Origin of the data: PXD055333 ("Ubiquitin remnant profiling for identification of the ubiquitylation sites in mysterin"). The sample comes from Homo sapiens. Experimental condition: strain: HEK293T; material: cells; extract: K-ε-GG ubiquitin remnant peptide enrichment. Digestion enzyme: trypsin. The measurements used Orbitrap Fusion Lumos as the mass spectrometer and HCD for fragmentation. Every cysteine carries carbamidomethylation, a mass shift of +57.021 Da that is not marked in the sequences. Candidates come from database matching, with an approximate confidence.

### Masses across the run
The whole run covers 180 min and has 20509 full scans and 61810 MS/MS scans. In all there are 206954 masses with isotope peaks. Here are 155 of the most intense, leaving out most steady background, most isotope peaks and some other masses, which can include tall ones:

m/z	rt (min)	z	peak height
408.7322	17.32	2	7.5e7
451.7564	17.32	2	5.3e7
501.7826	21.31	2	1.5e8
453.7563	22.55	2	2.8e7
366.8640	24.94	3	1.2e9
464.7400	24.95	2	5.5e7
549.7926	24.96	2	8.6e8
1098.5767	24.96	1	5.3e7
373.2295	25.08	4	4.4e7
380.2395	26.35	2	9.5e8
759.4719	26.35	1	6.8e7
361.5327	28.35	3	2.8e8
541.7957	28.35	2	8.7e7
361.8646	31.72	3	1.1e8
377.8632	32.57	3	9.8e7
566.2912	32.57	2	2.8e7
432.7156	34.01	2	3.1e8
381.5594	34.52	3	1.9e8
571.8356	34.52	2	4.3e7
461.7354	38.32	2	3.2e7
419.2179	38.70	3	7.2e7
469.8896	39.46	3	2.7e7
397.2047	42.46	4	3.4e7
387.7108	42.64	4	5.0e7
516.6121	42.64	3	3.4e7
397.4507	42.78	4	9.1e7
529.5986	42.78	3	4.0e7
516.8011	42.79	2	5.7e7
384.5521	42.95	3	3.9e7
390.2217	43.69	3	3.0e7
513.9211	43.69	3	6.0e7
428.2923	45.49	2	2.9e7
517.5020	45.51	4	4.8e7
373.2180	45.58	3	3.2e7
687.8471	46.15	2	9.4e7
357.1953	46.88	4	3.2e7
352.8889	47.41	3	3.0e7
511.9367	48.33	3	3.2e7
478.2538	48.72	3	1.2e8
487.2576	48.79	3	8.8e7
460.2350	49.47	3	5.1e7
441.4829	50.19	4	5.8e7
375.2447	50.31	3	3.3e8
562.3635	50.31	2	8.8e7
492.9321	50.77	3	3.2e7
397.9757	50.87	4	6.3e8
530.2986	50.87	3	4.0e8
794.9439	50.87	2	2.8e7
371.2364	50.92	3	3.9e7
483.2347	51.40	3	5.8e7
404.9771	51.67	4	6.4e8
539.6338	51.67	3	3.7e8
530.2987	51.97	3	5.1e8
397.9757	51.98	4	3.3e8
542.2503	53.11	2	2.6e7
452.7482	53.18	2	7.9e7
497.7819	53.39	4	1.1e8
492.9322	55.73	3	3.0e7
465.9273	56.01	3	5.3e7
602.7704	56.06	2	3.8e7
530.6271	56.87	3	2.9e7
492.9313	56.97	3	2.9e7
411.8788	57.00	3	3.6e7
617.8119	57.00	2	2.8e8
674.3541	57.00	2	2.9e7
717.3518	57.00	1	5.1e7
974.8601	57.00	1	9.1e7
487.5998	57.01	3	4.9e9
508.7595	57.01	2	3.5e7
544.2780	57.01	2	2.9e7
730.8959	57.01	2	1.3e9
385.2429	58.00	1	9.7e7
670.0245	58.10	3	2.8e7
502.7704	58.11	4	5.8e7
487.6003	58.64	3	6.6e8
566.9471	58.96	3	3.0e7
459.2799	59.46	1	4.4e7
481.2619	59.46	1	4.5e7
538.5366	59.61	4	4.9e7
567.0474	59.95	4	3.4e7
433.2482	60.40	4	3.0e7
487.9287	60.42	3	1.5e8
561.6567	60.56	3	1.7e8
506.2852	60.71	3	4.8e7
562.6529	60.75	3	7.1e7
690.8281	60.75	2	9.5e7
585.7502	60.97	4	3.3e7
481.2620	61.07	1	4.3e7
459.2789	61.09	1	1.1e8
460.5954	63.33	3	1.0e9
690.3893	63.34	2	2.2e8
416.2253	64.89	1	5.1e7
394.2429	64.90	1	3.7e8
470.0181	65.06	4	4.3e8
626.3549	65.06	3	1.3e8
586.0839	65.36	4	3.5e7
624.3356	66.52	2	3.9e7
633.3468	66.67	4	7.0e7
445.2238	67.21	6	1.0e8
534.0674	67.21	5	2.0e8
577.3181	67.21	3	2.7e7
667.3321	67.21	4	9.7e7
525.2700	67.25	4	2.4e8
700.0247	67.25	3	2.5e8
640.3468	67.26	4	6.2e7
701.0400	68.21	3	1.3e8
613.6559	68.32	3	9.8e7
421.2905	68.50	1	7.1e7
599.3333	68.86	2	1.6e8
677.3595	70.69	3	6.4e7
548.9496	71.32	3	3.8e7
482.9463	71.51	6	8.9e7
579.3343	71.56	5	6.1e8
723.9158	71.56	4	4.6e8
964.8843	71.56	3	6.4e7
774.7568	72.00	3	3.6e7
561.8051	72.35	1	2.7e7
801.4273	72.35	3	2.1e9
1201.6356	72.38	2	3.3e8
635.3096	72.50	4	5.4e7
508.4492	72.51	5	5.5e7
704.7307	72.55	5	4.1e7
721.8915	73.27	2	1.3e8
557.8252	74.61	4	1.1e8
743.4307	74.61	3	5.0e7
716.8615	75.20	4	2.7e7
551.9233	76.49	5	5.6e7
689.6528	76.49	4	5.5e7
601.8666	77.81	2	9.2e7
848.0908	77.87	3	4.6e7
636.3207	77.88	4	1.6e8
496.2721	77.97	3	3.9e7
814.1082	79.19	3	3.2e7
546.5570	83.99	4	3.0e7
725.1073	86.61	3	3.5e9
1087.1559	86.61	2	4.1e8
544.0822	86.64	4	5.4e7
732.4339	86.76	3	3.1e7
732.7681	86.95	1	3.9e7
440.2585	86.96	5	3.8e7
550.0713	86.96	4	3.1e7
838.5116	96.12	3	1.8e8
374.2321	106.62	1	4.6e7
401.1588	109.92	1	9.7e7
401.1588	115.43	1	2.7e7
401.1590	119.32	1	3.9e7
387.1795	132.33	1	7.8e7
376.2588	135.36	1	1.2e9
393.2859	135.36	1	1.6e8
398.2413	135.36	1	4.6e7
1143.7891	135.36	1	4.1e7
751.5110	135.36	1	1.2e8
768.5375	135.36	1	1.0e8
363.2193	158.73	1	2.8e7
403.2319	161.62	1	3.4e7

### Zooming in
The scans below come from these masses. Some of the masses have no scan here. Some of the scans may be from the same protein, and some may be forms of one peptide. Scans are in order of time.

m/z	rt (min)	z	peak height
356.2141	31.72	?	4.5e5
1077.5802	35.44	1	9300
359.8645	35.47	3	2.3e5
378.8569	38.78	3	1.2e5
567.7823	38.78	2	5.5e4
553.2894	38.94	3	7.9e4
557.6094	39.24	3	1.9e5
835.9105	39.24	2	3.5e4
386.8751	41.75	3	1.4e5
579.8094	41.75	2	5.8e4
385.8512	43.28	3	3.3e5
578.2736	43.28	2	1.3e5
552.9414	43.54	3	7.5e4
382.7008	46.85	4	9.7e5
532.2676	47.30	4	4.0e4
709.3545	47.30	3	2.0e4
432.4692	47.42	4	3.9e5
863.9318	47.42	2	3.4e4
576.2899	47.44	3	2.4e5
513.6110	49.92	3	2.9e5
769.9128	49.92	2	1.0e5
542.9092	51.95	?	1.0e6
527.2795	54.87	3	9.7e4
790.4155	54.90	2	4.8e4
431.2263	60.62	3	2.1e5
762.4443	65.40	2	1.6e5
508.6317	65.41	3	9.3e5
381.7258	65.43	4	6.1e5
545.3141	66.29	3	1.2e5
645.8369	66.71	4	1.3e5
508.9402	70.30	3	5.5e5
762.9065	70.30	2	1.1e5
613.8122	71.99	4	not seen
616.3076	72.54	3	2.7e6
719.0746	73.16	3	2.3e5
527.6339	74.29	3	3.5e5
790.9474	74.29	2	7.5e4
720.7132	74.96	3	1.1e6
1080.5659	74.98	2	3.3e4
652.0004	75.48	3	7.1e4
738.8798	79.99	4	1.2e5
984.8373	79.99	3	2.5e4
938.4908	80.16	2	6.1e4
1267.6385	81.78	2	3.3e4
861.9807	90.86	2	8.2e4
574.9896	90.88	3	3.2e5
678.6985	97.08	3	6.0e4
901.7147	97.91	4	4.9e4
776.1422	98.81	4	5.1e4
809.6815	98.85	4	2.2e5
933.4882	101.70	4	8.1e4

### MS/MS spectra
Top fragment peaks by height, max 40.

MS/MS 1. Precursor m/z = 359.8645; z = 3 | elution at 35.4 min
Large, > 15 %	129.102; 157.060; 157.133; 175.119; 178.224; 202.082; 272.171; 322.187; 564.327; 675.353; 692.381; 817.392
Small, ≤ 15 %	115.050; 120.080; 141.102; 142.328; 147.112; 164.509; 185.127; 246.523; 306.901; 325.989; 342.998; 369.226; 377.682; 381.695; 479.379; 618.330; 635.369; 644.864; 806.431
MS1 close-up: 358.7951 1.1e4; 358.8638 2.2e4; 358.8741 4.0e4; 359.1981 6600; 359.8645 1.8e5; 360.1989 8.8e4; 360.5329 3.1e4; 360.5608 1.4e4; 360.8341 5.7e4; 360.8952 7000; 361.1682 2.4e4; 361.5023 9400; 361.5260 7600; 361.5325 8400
Hits:
- ALSNQK[+114.0429]FR: 99%
Matched peaks: imm(F) = 120.080, a2+ = 157.133, y1+ = 175.119, b2+ = 185.127, int(SN) = 202.082, y2+ = 322.187, y3+ = 564.327, y4-NH3+ = 675.353, y4+ = 692.381, y5+ = 806.431

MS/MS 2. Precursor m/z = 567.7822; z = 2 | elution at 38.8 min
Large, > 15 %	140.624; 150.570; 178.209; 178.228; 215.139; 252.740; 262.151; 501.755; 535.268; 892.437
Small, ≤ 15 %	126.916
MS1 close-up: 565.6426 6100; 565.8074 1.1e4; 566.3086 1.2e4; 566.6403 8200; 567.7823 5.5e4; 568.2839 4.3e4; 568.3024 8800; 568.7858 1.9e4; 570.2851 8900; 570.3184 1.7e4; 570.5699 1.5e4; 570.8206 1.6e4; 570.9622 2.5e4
Hits:
- EIDK[+114.0429]CLSR: 90%
Matched peaks: a2+ = 215.139, y2+ = 262.151, y4+ = 535.268, y6+ = 892.437

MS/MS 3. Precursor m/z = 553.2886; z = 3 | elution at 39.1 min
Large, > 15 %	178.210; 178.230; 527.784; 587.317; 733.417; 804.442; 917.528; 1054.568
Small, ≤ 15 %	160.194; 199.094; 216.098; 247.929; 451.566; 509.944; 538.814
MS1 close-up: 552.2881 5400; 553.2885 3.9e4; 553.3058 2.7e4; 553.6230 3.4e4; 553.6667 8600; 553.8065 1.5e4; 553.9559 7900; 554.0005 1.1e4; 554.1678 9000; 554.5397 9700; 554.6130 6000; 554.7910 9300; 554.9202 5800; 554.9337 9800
Hits:
- SQTSSIPQK[+114.0429]PQTNK: 60%
Matched peaks: b2+ = 216.098, y8++ = 527.784, y5+ = 587.317, y8+ = 1054.568

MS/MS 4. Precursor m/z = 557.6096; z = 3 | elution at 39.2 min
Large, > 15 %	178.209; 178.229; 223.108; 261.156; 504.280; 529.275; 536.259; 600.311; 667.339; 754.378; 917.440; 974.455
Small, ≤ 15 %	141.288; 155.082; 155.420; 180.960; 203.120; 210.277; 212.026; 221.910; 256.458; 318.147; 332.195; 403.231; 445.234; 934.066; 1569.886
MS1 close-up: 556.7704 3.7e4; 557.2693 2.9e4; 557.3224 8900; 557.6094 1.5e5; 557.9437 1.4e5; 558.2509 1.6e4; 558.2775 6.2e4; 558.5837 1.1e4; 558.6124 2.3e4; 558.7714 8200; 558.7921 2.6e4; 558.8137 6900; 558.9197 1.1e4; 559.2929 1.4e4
Hits:
- K[+114.0429]TGQAPGYSYTAANK: 99%
Matched peaks: int(PG) = 155.082, y2+ = 261.156, int(PGY) = 318.147, y3+ = 332.195, y4+ = 403.231, y5+ = 504.280, b4+ = 529.275, y10++ = 536.259, b5+ = 600.311, y6+ = 667.339, b7+ = 754.378, b8+ = 917.440, y9+ = 974.455

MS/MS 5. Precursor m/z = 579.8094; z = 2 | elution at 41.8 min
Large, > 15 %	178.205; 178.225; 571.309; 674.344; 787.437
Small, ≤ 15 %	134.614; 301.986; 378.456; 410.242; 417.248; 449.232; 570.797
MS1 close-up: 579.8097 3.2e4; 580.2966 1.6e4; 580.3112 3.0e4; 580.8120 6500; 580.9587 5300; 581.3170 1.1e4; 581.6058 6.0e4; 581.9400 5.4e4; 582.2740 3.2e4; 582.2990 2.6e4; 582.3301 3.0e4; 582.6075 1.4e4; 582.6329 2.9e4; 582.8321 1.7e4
Hits:
- EK[+114.0429]LQEELR: 90%
Matched peaks: y3+ = 417.248, prec-H2O++ = 570.797, y5+ = 674.344, y6+ = 787.437

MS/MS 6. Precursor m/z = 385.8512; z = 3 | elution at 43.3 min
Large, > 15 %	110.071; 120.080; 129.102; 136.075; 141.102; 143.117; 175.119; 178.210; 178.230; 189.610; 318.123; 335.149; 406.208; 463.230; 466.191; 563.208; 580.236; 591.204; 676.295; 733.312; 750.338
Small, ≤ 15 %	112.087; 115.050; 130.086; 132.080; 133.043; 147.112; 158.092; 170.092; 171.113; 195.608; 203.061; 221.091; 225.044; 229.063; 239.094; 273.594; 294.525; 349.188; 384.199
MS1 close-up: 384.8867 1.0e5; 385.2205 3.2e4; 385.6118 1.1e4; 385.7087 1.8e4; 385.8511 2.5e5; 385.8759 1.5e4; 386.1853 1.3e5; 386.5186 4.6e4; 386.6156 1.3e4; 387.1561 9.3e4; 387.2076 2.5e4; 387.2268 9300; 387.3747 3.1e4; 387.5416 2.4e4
Hits:
- K[+114.0429]YGLNMCR: 99%
Matched peaks: imm(R-NH3) = 112.087, imm(C(cam)) = 133.043, imm(Y) = 136.075, int(GL-CO) = 143.117, y1-NH3+ = 158.092, int(GL) = 171.113, y1+ = 175.119, int(YG) = 221.091, y2-NH3+ = 318.123, y2+ = 335.149, b2+ = 406.208, b3+ = 463.230, y3+ = 466.191, y4-NH3+ = 563.208, y4+ = 580.236, y5-NH3+ = 676.295, y6-NH3+ = 733.312, y6+ = 750.338

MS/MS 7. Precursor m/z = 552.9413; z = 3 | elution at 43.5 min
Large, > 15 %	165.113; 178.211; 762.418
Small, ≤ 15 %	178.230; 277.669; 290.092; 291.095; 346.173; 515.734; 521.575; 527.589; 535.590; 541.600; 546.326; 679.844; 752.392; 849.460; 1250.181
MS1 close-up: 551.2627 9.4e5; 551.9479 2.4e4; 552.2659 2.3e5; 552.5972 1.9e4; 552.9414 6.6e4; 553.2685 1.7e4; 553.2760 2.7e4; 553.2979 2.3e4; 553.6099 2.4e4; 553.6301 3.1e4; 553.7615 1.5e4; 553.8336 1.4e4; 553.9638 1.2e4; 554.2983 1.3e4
Hits:
- NPSDSAVHSPFTK[+114.0429]R: 60%
Matched peaks: y11++ = 679.844, y5+ = 762.418, y6+ = 849.460

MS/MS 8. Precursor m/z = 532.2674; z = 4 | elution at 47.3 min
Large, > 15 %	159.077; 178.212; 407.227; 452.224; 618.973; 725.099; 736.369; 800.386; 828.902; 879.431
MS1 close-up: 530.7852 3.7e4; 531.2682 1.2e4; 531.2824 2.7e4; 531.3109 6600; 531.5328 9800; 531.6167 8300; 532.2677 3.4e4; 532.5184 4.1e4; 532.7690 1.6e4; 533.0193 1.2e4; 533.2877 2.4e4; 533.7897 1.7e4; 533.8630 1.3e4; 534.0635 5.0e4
Hits:
- ASLPTGEGSISHEEQK[+114.0429]SVR: 90%
Matched peaks: b2+ = 159.077, y16+++ = 618.973, b9+ = 800.386, y14++ = 828.902, y15++ = 879.431

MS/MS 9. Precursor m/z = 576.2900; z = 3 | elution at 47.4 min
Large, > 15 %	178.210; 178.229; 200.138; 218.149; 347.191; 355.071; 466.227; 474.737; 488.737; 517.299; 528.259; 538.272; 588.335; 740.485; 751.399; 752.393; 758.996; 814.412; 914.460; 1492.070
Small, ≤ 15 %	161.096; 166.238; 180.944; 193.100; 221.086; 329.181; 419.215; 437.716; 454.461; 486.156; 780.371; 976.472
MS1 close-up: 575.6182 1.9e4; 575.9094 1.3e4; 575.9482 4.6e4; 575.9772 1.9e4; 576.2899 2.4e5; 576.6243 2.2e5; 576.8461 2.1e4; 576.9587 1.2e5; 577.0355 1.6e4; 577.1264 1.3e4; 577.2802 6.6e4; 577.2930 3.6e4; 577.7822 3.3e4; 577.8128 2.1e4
Hits:
- GAFHTK[+114.0429]GYYAAVEAK: 90%
Matched peaks: y2-H2O+ = 200.138, y2+ = 218.149, y3-H2O+ = 329.181, y3+ = 347.191, b8++ = 488.737, y5+ = 517.299, int(HTK[+114.0429]G) = 538.272, y6+ = 588.335, y7+ = 751.399, y8+ = 914.460, b8+ = 976.472

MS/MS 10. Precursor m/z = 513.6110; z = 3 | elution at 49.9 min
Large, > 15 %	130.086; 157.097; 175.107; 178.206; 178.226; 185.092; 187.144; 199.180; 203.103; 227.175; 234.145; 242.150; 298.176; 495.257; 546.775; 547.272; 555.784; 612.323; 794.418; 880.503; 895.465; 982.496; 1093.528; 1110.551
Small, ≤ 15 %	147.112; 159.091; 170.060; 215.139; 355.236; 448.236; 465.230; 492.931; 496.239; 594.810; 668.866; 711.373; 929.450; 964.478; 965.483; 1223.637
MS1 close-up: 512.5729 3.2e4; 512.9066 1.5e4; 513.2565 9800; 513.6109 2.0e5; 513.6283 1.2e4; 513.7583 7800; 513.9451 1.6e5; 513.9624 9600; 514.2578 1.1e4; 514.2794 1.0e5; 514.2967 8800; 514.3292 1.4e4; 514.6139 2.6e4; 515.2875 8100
Hits:
- TTILQSTGK[+114.0429]NFSK: 99%
Matched peaks: y1-NH3+ = 130.086, y1+ = 147.112, a2+ = 175.107, b2-H2O+ = 185.092, int(TI-CO) = 187.144, int(IL-CO) = 199.180, b2+ = 203.103, int(TI) = 215.139, int(IL) = 227.175, y2+ = 234.145, int(LQ) = 242.150, b3-H2O+ = 298.176, int(ILQ) = 355.236, y7++ = 448.236, y4+ = 495.257, y9-H2O++ = 546.775, y9-NH3++ = 547.272, y9++ = 555.784, y10++ = 612.323, y11++ = 668.866, y6+ = 794.418, y7+ = 895.465, y8-H2O+ = 964.478, y8-H2O+ isotope = 965.483, y8+ = 982.496, y9-NH3+ = 1093.528, y9+ = 1110.551, y10+ = 1223.637

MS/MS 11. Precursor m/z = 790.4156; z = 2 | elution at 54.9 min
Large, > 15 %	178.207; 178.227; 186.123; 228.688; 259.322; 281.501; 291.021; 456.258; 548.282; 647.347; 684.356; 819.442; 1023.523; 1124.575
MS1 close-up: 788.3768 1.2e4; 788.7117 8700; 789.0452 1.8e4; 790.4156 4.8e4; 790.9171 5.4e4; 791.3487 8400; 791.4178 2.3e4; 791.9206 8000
Hits:
- NVK[+114.0429]TNYVVWGTGK: 90%
Matched peaks: a2+ = 186.123, b3+ = 456.258, y5+ = 548.282, y6+ = 647.347, y9+ = 1023.523, y10+ = 1124.575

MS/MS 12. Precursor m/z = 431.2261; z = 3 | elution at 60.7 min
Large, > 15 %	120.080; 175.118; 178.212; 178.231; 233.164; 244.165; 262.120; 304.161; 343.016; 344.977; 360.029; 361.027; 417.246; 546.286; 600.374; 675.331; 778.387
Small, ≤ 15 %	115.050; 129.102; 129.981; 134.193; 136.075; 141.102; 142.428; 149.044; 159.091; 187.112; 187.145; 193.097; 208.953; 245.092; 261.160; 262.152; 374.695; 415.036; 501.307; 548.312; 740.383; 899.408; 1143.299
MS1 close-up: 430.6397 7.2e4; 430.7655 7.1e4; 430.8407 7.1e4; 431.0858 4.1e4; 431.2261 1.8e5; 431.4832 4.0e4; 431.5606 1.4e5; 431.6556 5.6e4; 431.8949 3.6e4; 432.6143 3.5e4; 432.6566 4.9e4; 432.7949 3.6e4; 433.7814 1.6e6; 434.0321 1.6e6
Hits:
- FNLK[+114.0429]EELER: 99%
Matched peaks: imm(F) = 120.080, y1+ = 175.118, b2-NH3+ = 245.092, b2+ = 262.120, y2+ = 304.161, y3+ = 417.246, y4+ = 546.286, y5+ = 675.331

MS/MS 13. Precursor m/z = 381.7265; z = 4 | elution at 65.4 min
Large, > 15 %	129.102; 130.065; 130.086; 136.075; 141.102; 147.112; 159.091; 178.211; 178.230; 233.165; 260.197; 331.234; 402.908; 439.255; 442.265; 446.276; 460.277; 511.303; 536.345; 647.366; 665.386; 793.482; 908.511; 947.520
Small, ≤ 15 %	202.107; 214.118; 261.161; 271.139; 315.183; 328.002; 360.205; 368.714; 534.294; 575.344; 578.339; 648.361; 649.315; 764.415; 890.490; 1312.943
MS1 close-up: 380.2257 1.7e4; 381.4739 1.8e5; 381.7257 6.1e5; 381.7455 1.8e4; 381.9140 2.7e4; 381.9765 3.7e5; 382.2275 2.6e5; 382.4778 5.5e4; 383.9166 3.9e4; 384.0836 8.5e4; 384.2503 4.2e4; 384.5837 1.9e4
Hits:
- LFK[+114.0429]IDKEYLLK: 99%
Matched peaks: y1-H2O+ = 129.102, y1-NH3+ = 130.086, imm(Y) = 136.075, y1+ = 147.112, a2+ = 233.165, y2+ = 260.197, b2+ = 261.161, y8++ = 511.303, int(KEYL) = 534.294, y4+ = 536.345, y5-NH3+ = 648.361, y5+ = 665.386, y6+ = 793.482, y7-H2O+ = 890.490, y7+ = 908.511

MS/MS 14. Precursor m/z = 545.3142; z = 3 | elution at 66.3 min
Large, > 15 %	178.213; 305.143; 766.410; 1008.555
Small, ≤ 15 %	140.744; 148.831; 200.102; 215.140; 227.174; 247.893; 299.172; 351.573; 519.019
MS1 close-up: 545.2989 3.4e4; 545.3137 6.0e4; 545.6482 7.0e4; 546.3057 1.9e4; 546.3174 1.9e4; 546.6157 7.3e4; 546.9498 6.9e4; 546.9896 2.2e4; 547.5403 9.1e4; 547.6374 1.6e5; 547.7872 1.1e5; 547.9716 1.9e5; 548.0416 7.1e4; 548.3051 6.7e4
Hits:
- LTVAQIK[+114.0429]AGYQSLK: 60%
Matched peaks: b2+ = 215.140, int(VAQ) = 299.172, y7+ = 766.410, y8+ = 1008.555

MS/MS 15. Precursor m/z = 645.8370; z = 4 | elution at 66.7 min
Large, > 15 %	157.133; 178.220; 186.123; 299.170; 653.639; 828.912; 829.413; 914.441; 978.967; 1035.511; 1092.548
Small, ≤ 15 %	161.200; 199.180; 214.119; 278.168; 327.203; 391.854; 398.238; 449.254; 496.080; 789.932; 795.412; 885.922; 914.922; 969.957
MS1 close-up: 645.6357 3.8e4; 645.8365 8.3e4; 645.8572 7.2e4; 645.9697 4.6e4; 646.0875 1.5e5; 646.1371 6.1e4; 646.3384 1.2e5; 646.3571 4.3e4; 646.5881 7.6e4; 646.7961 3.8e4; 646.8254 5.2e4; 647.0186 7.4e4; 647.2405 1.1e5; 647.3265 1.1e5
Hits:
- AINVLLEGNPDTHSWEMVGKK[+114.0429]K: 35%
- AINVLLEGNPDTHSWEMVGKKK[+114.0429]: 30%
- AINVLLEGNPDTHSWEMVGK[+114.0429]KK: 25%
Same sequence; the site is what is uncertain.
Matched peaks, assuming the first: a2+ = 157.133, int(GK) = 186.123, int(NV) = 214.119, b3+ = 299.170, int(INV) = 327.203, b4+ = 398.238, y13++ = 828.912, y13++ isotope = 829.413, y14++ = 885.922, y15++ = 914.441, y16-H2O++ = 969.957, y16++ = 978.967, y17++ = 1035.511

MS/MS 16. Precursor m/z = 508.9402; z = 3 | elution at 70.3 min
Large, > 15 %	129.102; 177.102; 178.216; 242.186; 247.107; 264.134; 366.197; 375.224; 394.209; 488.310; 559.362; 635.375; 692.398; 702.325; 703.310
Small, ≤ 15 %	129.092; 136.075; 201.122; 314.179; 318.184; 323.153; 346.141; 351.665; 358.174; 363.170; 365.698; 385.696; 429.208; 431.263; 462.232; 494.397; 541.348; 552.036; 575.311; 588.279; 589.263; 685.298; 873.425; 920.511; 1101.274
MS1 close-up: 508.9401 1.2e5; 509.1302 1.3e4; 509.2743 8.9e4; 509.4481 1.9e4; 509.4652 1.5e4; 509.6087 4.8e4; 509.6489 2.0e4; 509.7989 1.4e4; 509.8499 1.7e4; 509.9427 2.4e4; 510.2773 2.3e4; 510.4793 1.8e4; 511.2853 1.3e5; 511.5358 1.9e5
Hits:
- QYAK[+114.0429]DIGFIKLD: 99%
Matched peaks: imm(Y) = 136.075, a2+ = 264.134, int(IGF) = 318.184, b3-NH3+ = 346.141, b5-H2O++ = 351.665, b3+ = 363.170, y3+ = 375.224, int(AK[+114.0429]D) = 429.208, int(IGFI) = 431.263, y4+ = 488.310, b4-NH3+ = 588.279, y5+ = 635.375, y6+ = 692.398, b5-H2O+ = 702.325, b5-NH3+ = 703.310, b7-NH3+ = 873.425, y8+ = 920.511

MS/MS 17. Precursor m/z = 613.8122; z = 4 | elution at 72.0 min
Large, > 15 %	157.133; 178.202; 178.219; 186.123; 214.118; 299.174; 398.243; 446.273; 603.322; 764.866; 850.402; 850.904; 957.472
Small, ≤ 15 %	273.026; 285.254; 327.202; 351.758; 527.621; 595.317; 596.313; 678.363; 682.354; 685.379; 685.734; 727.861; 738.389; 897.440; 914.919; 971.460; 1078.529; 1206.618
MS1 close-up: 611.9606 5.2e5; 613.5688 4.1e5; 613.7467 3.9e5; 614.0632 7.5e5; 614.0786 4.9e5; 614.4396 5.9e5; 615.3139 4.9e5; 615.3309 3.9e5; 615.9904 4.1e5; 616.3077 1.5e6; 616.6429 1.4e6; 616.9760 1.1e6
Hits:
- AINVLLEGNPDTHSWEMVGK[+114.0429]K: 75%
- AINVLLEGNPDTHSWEMVGKK[+114.0429]: 15%
Same sequence; the site is what is uncertain.
Matched peaks, assuming the first: a2+ = 157.133, b3+ = 299.174, int(INV) = 327.202, b4+ = 398.243, y3+ = 446.273, y12++ = 764.866, y14++ = 850.402, y14++ isotope = 850.904, y15++ = 914.919, y16++ = 971.460, y8+ = 1078.529

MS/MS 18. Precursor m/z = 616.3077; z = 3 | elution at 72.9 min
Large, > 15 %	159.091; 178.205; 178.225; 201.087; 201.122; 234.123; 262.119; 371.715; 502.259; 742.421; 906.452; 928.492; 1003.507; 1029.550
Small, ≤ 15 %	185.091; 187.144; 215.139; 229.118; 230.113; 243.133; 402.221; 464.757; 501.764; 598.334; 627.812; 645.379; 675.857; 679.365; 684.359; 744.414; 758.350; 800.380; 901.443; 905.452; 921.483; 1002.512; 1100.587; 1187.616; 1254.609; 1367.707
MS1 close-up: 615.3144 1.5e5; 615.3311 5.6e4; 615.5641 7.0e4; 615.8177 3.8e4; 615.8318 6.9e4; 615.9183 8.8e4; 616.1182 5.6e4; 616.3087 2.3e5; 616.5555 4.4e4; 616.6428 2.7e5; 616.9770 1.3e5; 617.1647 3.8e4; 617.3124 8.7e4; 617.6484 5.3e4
Hits:
- QTSPAKSSGPPGM[+15.9949]SSQKR: 40%
Matched peaks: b2+ = 230.113, y9++ = 502.259, y8+ = 906.452, y9+ = 1003.507

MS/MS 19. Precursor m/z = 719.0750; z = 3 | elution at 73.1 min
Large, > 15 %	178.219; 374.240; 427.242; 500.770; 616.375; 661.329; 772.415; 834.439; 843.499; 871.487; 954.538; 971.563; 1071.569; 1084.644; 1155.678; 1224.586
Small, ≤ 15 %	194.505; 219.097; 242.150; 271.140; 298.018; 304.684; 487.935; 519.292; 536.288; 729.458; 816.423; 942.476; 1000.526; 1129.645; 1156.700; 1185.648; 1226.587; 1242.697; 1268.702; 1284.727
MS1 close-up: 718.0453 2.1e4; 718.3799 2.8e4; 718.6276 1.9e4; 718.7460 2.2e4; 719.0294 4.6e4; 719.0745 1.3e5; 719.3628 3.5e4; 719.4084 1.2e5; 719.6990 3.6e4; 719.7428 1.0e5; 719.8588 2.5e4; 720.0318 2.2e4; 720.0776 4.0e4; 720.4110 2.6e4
Hits:
- IK[+114.0429]DLSTVEALQNLK[+114.0429]NLK: 45%
Matched peaks: int(LQ) = 242.150, y3+ = 374.240, b7-H2O++ = 427.242, b8++ = 500.770, b9++ = 536.288, y4+ = 616.375, y5+ = 729.458, b6+ = 772.415, y6+ = 843.499, b7+ = 871.487, y7-NH3+ = 954.538, y7+ = 971.563, b8+ = 1000.526, b9+ = 1071.569, y8+ = 1084.644, y9+ = 1155.678, y10+ = 1284.727

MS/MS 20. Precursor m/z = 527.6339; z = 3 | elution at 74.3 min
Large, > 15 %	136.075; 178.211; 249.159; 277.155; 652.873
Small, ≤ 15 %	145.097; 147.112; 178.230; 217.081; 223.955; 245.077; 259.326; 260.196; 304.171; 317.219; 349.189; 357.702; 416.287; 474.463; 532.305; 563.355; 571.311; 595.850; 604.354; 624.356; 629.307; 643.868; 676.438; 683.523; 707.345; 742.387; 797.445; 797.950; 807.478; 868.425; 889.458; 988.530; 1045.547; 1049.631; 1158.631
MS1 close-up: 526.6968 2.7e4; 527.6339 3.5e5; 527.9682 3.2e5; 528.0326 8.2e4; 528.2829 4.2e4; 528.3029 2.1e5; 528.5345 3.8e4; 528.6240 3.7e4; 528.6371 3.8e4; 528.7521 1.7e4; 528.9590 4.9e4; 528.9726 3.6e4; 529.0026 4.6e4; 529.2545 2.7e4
Hits:
- YIPGTK[+114.0429]MIFVGIK: 99%
Matched peaks: imm(Y) = 136.075, y1+ = 147.112, a2+ = 249.159, y2+ = 260.196, b2+ = 277.155, y3+ = 317.219, y4+ = 416.287, y5+ = 563.355, int(PGTK[+114.0429]M) = 629.307, y11-H2O++ = 643.868, y11++ = 652.873, y6+ = 676.438, int(PGTK[+114.0429]MI) = 742.387, y7+ = 807.478

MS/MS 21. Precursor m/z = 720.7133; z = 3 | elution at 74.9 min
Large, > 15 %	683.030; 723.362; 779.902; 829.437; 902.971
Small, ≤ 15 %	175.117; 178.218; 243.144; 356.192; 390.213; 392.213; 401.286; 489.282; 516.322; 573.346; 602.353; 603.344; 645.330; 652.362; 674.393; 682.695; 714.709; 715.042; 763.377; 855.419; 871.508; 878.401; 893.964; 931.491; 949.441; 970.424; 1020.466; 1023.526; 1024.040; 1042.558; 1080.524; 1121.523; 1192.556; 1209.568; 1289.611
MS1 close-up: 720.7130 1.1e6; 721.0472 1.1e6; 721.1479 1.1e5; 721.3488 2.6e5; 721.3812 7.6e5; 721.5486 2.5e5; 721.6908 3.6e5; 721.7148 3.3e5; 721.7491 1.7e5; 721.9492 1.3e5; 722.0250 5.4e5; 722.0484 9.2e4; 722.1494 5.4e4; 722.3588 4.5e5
Hits:
- [+42.0106]-AK[+114.0429]FVIRPATAADCSDILR: 99%
Matched peaks: y1+ = 175.117, b2+ = 356.192, int(K[+114.0429]F) = 390.213, y3+ = 401.286, int(K[+114.0429]FV) = 489.282, y5+ = 603.344, y17+++ = 683.030, prec-H2O+++ = 714.709, prec-NH3+++ = 715.042, y13++ = 723.362, y6+ = 763.377, y14++ = 779.902, y15++ = 829.437, b6+ = 871.508, y7+ = 878.401, y16-H2O++ = 893.964, y16++ = 902.971, y8+ = 949.441, y9+ = 1020.466, y17++ = 1024.040, y10+ = 1121.523, y11+ = 1192.556, y12+ = 1289.611
Another precursor seems to contribute: LGEDNINVVEGNEQFISASK [z=3] - y4+ = 392.213, y6+ = 652.362, b8+ = 855.419, y10+ = 1080.524, y11+ = 1209.568

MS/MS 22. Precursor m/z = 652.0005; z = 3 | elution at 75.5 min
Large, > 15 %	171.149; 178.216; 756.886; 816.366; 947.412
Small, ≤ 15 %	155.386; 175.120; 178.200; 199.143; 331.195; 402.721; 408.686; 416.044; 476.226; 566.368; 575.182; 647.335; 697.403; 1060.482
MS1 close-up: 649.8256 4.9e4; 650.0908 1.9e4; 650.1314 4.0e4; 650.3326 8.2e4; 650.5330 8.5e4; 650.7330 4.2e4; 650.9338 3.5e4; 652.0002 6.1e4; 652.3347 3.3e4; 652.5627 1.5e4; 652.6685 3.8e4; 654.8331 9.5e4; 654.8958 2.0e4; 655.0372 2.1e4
Hits:
- VVDQPLK[+114.0429]LMPQDWDR: 99%
Matched peaks: a2+ = 171.149, y1+ = 175.120, b2+ = 199.143, y6++ = 408.686, y3+ = 476.226, int(PLK[+114.0429]L) = 566.368, int(PLK[+114.0429]LM) = 697.403, y11++ = 756.886, y6+ = 816.366, y7+ = 947.412, y8+ = 1060.482

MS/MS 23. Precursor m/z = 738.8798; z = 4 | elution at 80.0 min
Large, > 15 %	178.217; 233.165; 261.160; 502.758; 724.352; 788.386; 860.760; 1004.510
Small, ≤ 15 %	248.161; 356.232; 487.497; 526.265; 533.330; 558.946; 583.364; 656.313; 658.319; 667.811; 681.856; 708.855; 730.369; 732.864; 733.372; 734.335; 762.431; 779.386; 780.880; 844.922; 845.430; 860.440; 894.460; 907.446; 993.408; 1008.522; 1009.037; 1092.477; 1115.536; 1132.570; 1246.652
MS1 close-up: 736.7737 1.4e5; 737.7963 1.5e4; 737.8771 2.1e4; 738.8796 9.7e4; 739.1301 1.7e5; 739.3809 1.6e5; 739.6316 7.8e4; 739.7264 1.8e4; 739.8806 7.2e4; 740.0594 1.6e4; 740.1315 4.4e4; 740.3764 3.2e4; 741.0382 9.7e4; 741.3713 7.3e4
Hits:
- LFLPEGPCDHTVVK[+114.0429]LQPGDMAAITTK: 90%
Matched peaks: a2+ = 233.165, y2+ = 248.161, b2+ = 261.160, b3-H2O+ = 356.232, y10++ = 502.758, y5+ = 533.330, b13-H2O++ = 724.352, b14-H2O++ = 845.430, y10+ = 1004.510, y11-NH3+ = 1115.536, y11+ = 1132.570

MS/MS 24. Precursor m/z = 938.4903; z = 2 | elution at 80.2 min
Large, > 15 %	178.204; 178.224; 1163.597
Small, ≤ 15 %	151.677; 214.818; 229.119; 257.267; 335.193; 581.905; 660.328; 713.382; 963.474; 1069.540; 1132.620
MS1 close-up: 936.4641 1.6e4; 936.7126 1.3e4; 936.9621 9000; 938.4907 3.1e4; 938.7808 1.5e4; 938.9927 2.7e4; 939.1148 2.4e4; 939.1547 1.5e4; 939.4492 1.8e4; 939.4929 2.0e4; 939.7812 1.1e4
Hits:
- VEIEK[+114.0429]SLTQMEDVLK: 60%
Matched peaks: b2+ = 229.119, b5+ = 713.382, y8+ = 963.474, y10+ = 1163.597

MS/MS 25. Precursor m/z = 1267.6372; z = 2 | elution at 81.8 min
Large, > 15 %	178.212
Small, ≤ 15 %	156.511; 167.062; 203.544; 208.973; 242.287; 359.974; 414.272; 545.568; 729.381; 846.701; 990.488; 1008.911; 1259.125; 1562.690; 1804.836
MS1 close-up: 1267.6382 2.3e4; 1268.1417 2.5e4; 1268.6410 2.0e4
Hits:
- FLK[+114.0429]NIGWGTDQGIGGFGEEPGIK: 60%
Matched peaks: y4+ = 414.272, y7+ = 729.381, y10+ = 990.488, prec-NH3++ = 1259.125, y18+ = 1804.836

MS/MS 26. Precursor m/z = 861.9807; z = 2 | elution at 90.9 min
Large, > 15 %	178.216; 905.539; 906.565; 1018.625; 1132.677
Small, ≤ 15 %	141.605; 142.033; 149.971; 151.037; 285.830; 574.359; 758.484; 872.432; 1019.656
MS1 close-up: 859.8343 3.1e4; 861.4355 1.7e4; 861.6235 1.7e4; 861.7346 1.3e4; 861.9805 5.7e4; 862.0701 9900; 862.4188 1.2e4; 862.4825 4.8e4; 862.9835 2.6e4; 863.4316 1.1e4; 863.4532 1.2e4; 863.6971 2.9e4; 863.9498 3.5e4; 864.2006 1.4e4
Hits:
- NFSK[+114.0429]NIFAILQSVK: 90%
Matched peaks: y5+ = 574.359, y7+ = 758.484, y8+ = 905.539, y9+ = 1018.625, y10+ = 1132.677

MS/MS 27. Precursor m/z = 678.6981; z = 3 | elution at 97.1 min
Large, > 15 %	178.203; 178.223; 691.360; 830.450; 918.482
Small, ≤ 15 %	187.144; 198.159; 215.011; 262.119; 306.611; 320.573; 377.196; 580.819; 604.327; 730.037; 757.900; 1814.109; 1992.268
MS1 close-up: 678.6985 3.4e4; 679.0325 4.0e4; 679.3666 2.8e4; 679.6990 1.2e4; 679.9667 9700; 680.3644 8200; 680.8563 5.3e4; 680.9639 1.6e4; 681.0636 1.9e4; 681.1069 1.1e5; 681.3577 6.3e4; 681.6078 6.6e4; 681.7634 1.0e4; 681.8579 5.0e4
Hits:
- GFGIGSEILK[+114.0429]NLSQVAMR: 90%
Matched peaks: b3+ = 262.119, y3+ = 377.196, y9++ = 580.819, y5+ = 604.327, y6+ = 691.360, y14++ = 830.450, y8+ = 918.482

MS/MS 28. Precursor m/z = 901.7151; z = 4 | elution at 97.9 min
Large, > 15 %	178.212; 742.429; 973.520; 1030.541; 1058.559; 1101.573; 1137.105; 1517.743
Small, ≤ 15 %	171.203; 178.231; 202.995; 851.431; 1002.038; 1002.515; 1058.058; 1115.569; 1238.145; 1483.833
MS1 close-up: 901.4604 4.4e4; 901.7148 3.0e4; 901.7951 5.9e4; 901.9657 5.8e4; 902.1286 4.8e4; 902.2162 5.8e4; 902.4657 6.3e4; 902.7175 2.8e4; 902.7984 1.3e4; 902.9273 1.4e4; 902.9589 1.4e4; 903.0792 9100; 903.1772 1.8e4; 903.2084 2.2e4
Hits: no confident match

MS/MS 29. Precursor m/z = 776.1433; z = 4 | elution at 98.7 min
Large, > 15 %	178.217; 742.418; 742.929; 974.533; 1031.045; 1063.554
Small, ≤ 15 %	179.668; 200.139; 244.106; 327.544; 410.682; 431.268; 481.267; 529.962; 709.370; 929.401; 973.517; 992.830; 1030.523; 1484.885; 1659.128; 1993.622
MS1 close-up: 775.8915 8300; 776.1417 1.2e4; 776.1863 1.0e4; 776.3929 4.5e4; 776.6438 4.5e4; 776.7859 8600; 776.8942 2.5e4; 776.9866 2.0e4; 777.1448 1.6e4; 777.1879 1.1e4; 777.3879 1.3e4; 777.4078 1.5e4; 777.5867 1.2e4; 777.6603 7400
Hits:
- NIGWGTDQGIGGFGEEPGIK[+114.0429]SQLMNLIR: 60%
Matched peaks: a2+ = 200.139, y12++ = 742.418, b9+ = 929.401, y8+ = 974.533, y18++ = 1030.523

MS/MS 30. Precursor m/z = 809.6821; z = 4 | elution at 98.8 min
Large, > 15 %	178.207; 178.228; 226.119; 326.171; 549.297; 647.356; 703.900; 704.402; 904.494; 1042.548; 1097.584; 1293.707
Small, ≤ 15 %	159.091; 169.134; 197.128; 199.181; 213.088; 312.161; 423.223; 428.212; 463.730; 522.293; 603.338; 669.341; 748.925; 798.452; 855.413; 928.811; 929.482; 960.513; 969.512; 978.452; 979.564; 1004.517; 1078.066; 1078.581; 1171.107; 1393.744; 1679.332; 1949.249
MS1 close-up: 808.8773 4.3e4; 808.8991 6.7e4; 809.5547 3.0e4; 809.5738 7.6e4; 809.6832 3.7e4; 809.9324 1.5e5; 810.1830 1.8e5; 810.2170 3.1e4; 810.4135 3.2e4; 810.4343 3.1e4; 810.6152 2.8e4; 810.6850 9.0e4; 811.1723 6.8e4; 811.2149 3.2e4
Hits:
- LIPQPAFQWAFEPDVFQK[+114.0429]QAILHLER: 90%
Matched peaks: imm(W) = 159.091, a2+ = 199.181, y14+++ = 603.338, y11++ = 748.925, y12++ = 798.452, y14++ = 904.494, y22+++ = 928.811, y8+ = 979.564, y16++ = 1042.548, y17++ = 1078.066, y18++ = 1171.107

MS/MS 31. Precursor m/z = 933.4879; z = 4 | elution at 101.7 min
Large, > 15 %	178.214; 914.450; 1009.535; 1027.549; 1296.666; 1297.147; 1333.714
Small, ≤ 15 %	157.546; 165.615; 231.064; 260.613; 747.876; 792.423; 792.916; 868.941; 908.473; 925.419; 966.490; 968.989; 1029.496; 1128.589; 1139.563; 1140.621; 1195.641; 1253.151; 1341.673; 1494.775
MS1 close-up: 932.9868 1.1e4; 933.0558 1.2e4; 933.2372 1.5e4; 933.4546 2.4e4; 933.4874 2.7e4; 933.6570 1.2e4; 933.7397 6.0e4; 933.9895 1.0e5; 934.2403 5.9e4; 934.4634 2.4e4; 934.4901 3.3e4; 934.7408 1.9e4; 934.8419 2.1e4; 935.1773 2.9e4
Hits:
- K[+114.0429]LELSDNIISGGLEVLAEK[+114.0429]CPNLTYLNLSGNK: 30%
Matched peaks: b14++ = 792.423, y8+ = 908.473, b7+ = 914.450, y9+ = 1009.535, b8+ = 1027.549, b9+ = 1140.621, y20++ = 1195.641, b22-NH3++ = 1296.666, y12+ = 1333.714

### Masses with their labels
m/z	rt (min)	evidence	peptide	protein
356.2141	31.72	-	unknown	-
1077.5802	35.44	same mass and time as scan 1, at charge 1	ALSNQK[+114.0429]FR	SKIC2
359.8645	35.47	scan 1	ALSNQK[+114.0429]FR	SKIC2
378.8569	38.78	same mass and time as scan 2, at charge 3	EIDK[+114.0429]CLSR	GNA13
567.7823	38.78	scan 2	EIDK[+114.0429]CLSR	GNA13
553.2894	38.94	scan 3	SQTSSIPQK[+114.0429]PQTNK (uncertain)	UBAP2L, if the peptide is right
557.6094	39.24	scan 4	K[+114.0429]TGQAPGYSYTAANK	CYCS
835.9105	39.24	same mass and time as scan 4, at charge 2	K[+114.0429]TGQAPGYSYTAANK	CYCS
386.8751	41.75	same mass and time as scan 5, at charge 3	EK[+114.0429]LQEELR	BTN2A1
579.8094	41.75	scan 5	EK[+114.0429]LQEELR	BTN2A1
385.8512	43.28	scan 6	K[+114.0429]YGLNMCR	RPS29
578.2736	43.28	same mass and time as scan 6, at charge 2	K[+114.0429]YGLNMCR	RPS29
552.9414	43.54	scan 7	NPSDSAVHSPFTK[+114.0429]R (uncertain)	UBAP2L, if the peptide is right
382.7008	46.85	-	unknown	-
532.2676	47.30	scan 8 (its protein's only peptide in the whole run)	ASLPTGEGSISHEEQK[+114.0429]SVR	CHCHD6 (rests on one peptide)
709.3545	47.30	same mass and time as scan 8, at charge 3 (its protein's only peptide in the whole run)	ASLPTGEGSISHEEQK[+114.0429]SVR	CHCHD6 (rests on one peptide)
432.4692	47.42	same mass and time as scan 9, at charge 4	GAFHTK[+114.0429]GYYAAVEAK	SKIC2
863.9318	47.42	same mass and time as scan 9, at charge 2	GAFHTK[+114.0429]GYYAAVEAK	SKIC2
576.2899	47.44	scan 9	GAFHTK[+114.0429]GYYAAVEAK	SKIC2
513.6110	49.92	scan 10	TTILQSTGK[+114.0429]NFSK	CDC73
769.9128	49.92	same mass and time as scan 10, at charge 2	TTILQSTGK[+114.0429]NFSK	CDC73
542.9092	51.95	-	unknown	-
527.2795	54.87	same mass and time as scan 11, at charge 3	NVK[+114.0429]TNYVVWGTGK	CDC73
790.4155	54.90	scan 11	NVK[+114.0429]TNYVVWGTGK	CDC73
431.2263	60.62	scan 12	FNLK[+114.0429]EELER	NIN
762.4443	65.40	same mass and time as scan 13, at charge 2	LFK[+114.0429]IDKEYLLK	SAT1
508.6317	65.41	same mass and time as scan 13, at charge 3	LFK[+114.0429]IDKEYLLK	SAT1
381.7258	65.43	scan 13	LFK[+114.0429]IDKEYLLK	SAT1
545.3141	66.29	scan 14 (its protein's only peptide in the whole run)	LTVAQIK[+114.0429]AGYQSLK (uncertain)	PARP2, if the peptide is right (rests on one peptide)
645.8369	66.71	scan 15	AINVLLEGNPDTHSWEMVGKK[+114.0429]K (site uncertain)	UBAP2L
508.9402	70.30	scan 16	QYAK[+114.0429]DIGFIKLD	RPS29
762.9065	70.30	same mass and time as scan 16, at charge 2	QYAK[+114.0429]DIGFIKLD	RPS29
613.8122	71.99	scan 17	AINVLLEGNPDTHSWEMVGK[+114.0429]K (site uncertain)	UBAP2L
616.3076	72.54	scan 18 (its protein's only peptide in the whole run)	QTSPAKSSGPPGM[+15.9949]SSQKR (only a guess)	TCF20, if the peptide is right (rests on one peptide)
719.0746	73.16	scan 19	IK[+114.0429]DLSTVEALQNLK[+114.0429]NLK (only a guess)	ANP32E, if the peptide is right
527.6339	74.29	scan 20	YIPGTK[+114.0429]MIFVGIK	CYCS
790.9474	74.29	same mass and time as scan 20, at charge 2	YIPGTK[+114.0429]MIFVGIK	CYCS
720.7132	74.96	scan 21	[+42.0106]-AK[+114.0429]FVIRPATAADCSDILR	SAT1
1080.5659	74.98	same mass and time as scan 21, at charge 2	[+42.0106]-AK[+114.0429]FVIRPATAADCSDILR	SAT1
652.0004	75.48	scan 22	VVDQPLK[+114.0429]LMPQDWDR	CDC73
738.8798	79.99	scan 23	LFLPEGPCDHTVVK[+114.0429]LQPGDMAAITTK	SKIC2
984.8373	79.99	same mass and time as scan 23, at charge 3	LFLPEGPCDHTVVK[+114.0429]LQPGDMAAITTK	SKIC2
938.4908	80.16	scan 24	VEIEK[+114.0429]SLTQMEDVLK (uncertain)	MIS18A, if the peptide is right
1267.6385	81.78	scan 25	FLK[+114.0429]NIGWGTDQGIGGFGEEPGIK (uncertain)	IER3IP1, if the peptide is right
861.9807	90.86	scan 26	NFSK[+114.0429]NIFAILQSVK	CDC73
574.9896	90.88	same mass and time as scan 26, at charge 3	NFSK[+114.0429]NIFAILQSVK	CDC73
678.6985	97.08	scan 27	GFGIGSEILK[+114.0429]NLSQVAMR	SAT1
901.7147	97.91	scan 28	unknown	-
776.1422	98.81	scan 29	NIGWGTDQGIGGFGEEPGIK[+114.0429]SQLMNLIR (uncertain)	IER3IP1, if the peptide is right
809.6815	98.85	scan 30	LIPQPAFQWAFEPDVFQK[+114.0429]QAILHLER	SKIC2
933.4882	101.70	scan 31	K[+114.0429]LELSDNIISGGLEVLAEK[+114.0429]CPNLTYLNLSGNK (only a guess)	ANP32E, if the peptide is right

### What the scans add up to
- Scans 1, 9, 23 and 30: 4 peptides of Superkiller complex protein 2 (SKIC2, Q15477). These scans cover residues 299-324, 364-371, 511-525 and 906-931 of its 1246 residues.
- Scans 4 and 20: 2 peptides of Cytochrome c (CYCS, P99999). These scans cover residues 40-54 and 75-87 of its 105 residues.
- Scans 6 and 16: 2 peptides of Small ribosomal subunit protein uS14 (RPS29, P62273). These scans cover residues 33-40 and 45-56 of its 56 residues.
- Scans 10, 11, 22 and 26: 4 peptides of Parafibromin (CDC73, Q6P1J9). These scans cover residues 35-47, 235-257 and 427-441 of its 531 residues.
- Scans 13, 21 and 27: 3 peptides of Diamine acetyltransferase 1 (SAT1, P21673). These scans cover residues 2-19, 102-119 and 156-166 of its 171 residues.
- Scans 15 and 17: 2 peptides of Ubiquitin-associated protein 2-like (UBAP2L, Q14157). These scans cover residues 82-103 of its 1087 residues. Scans 3 and 7 may belong here too.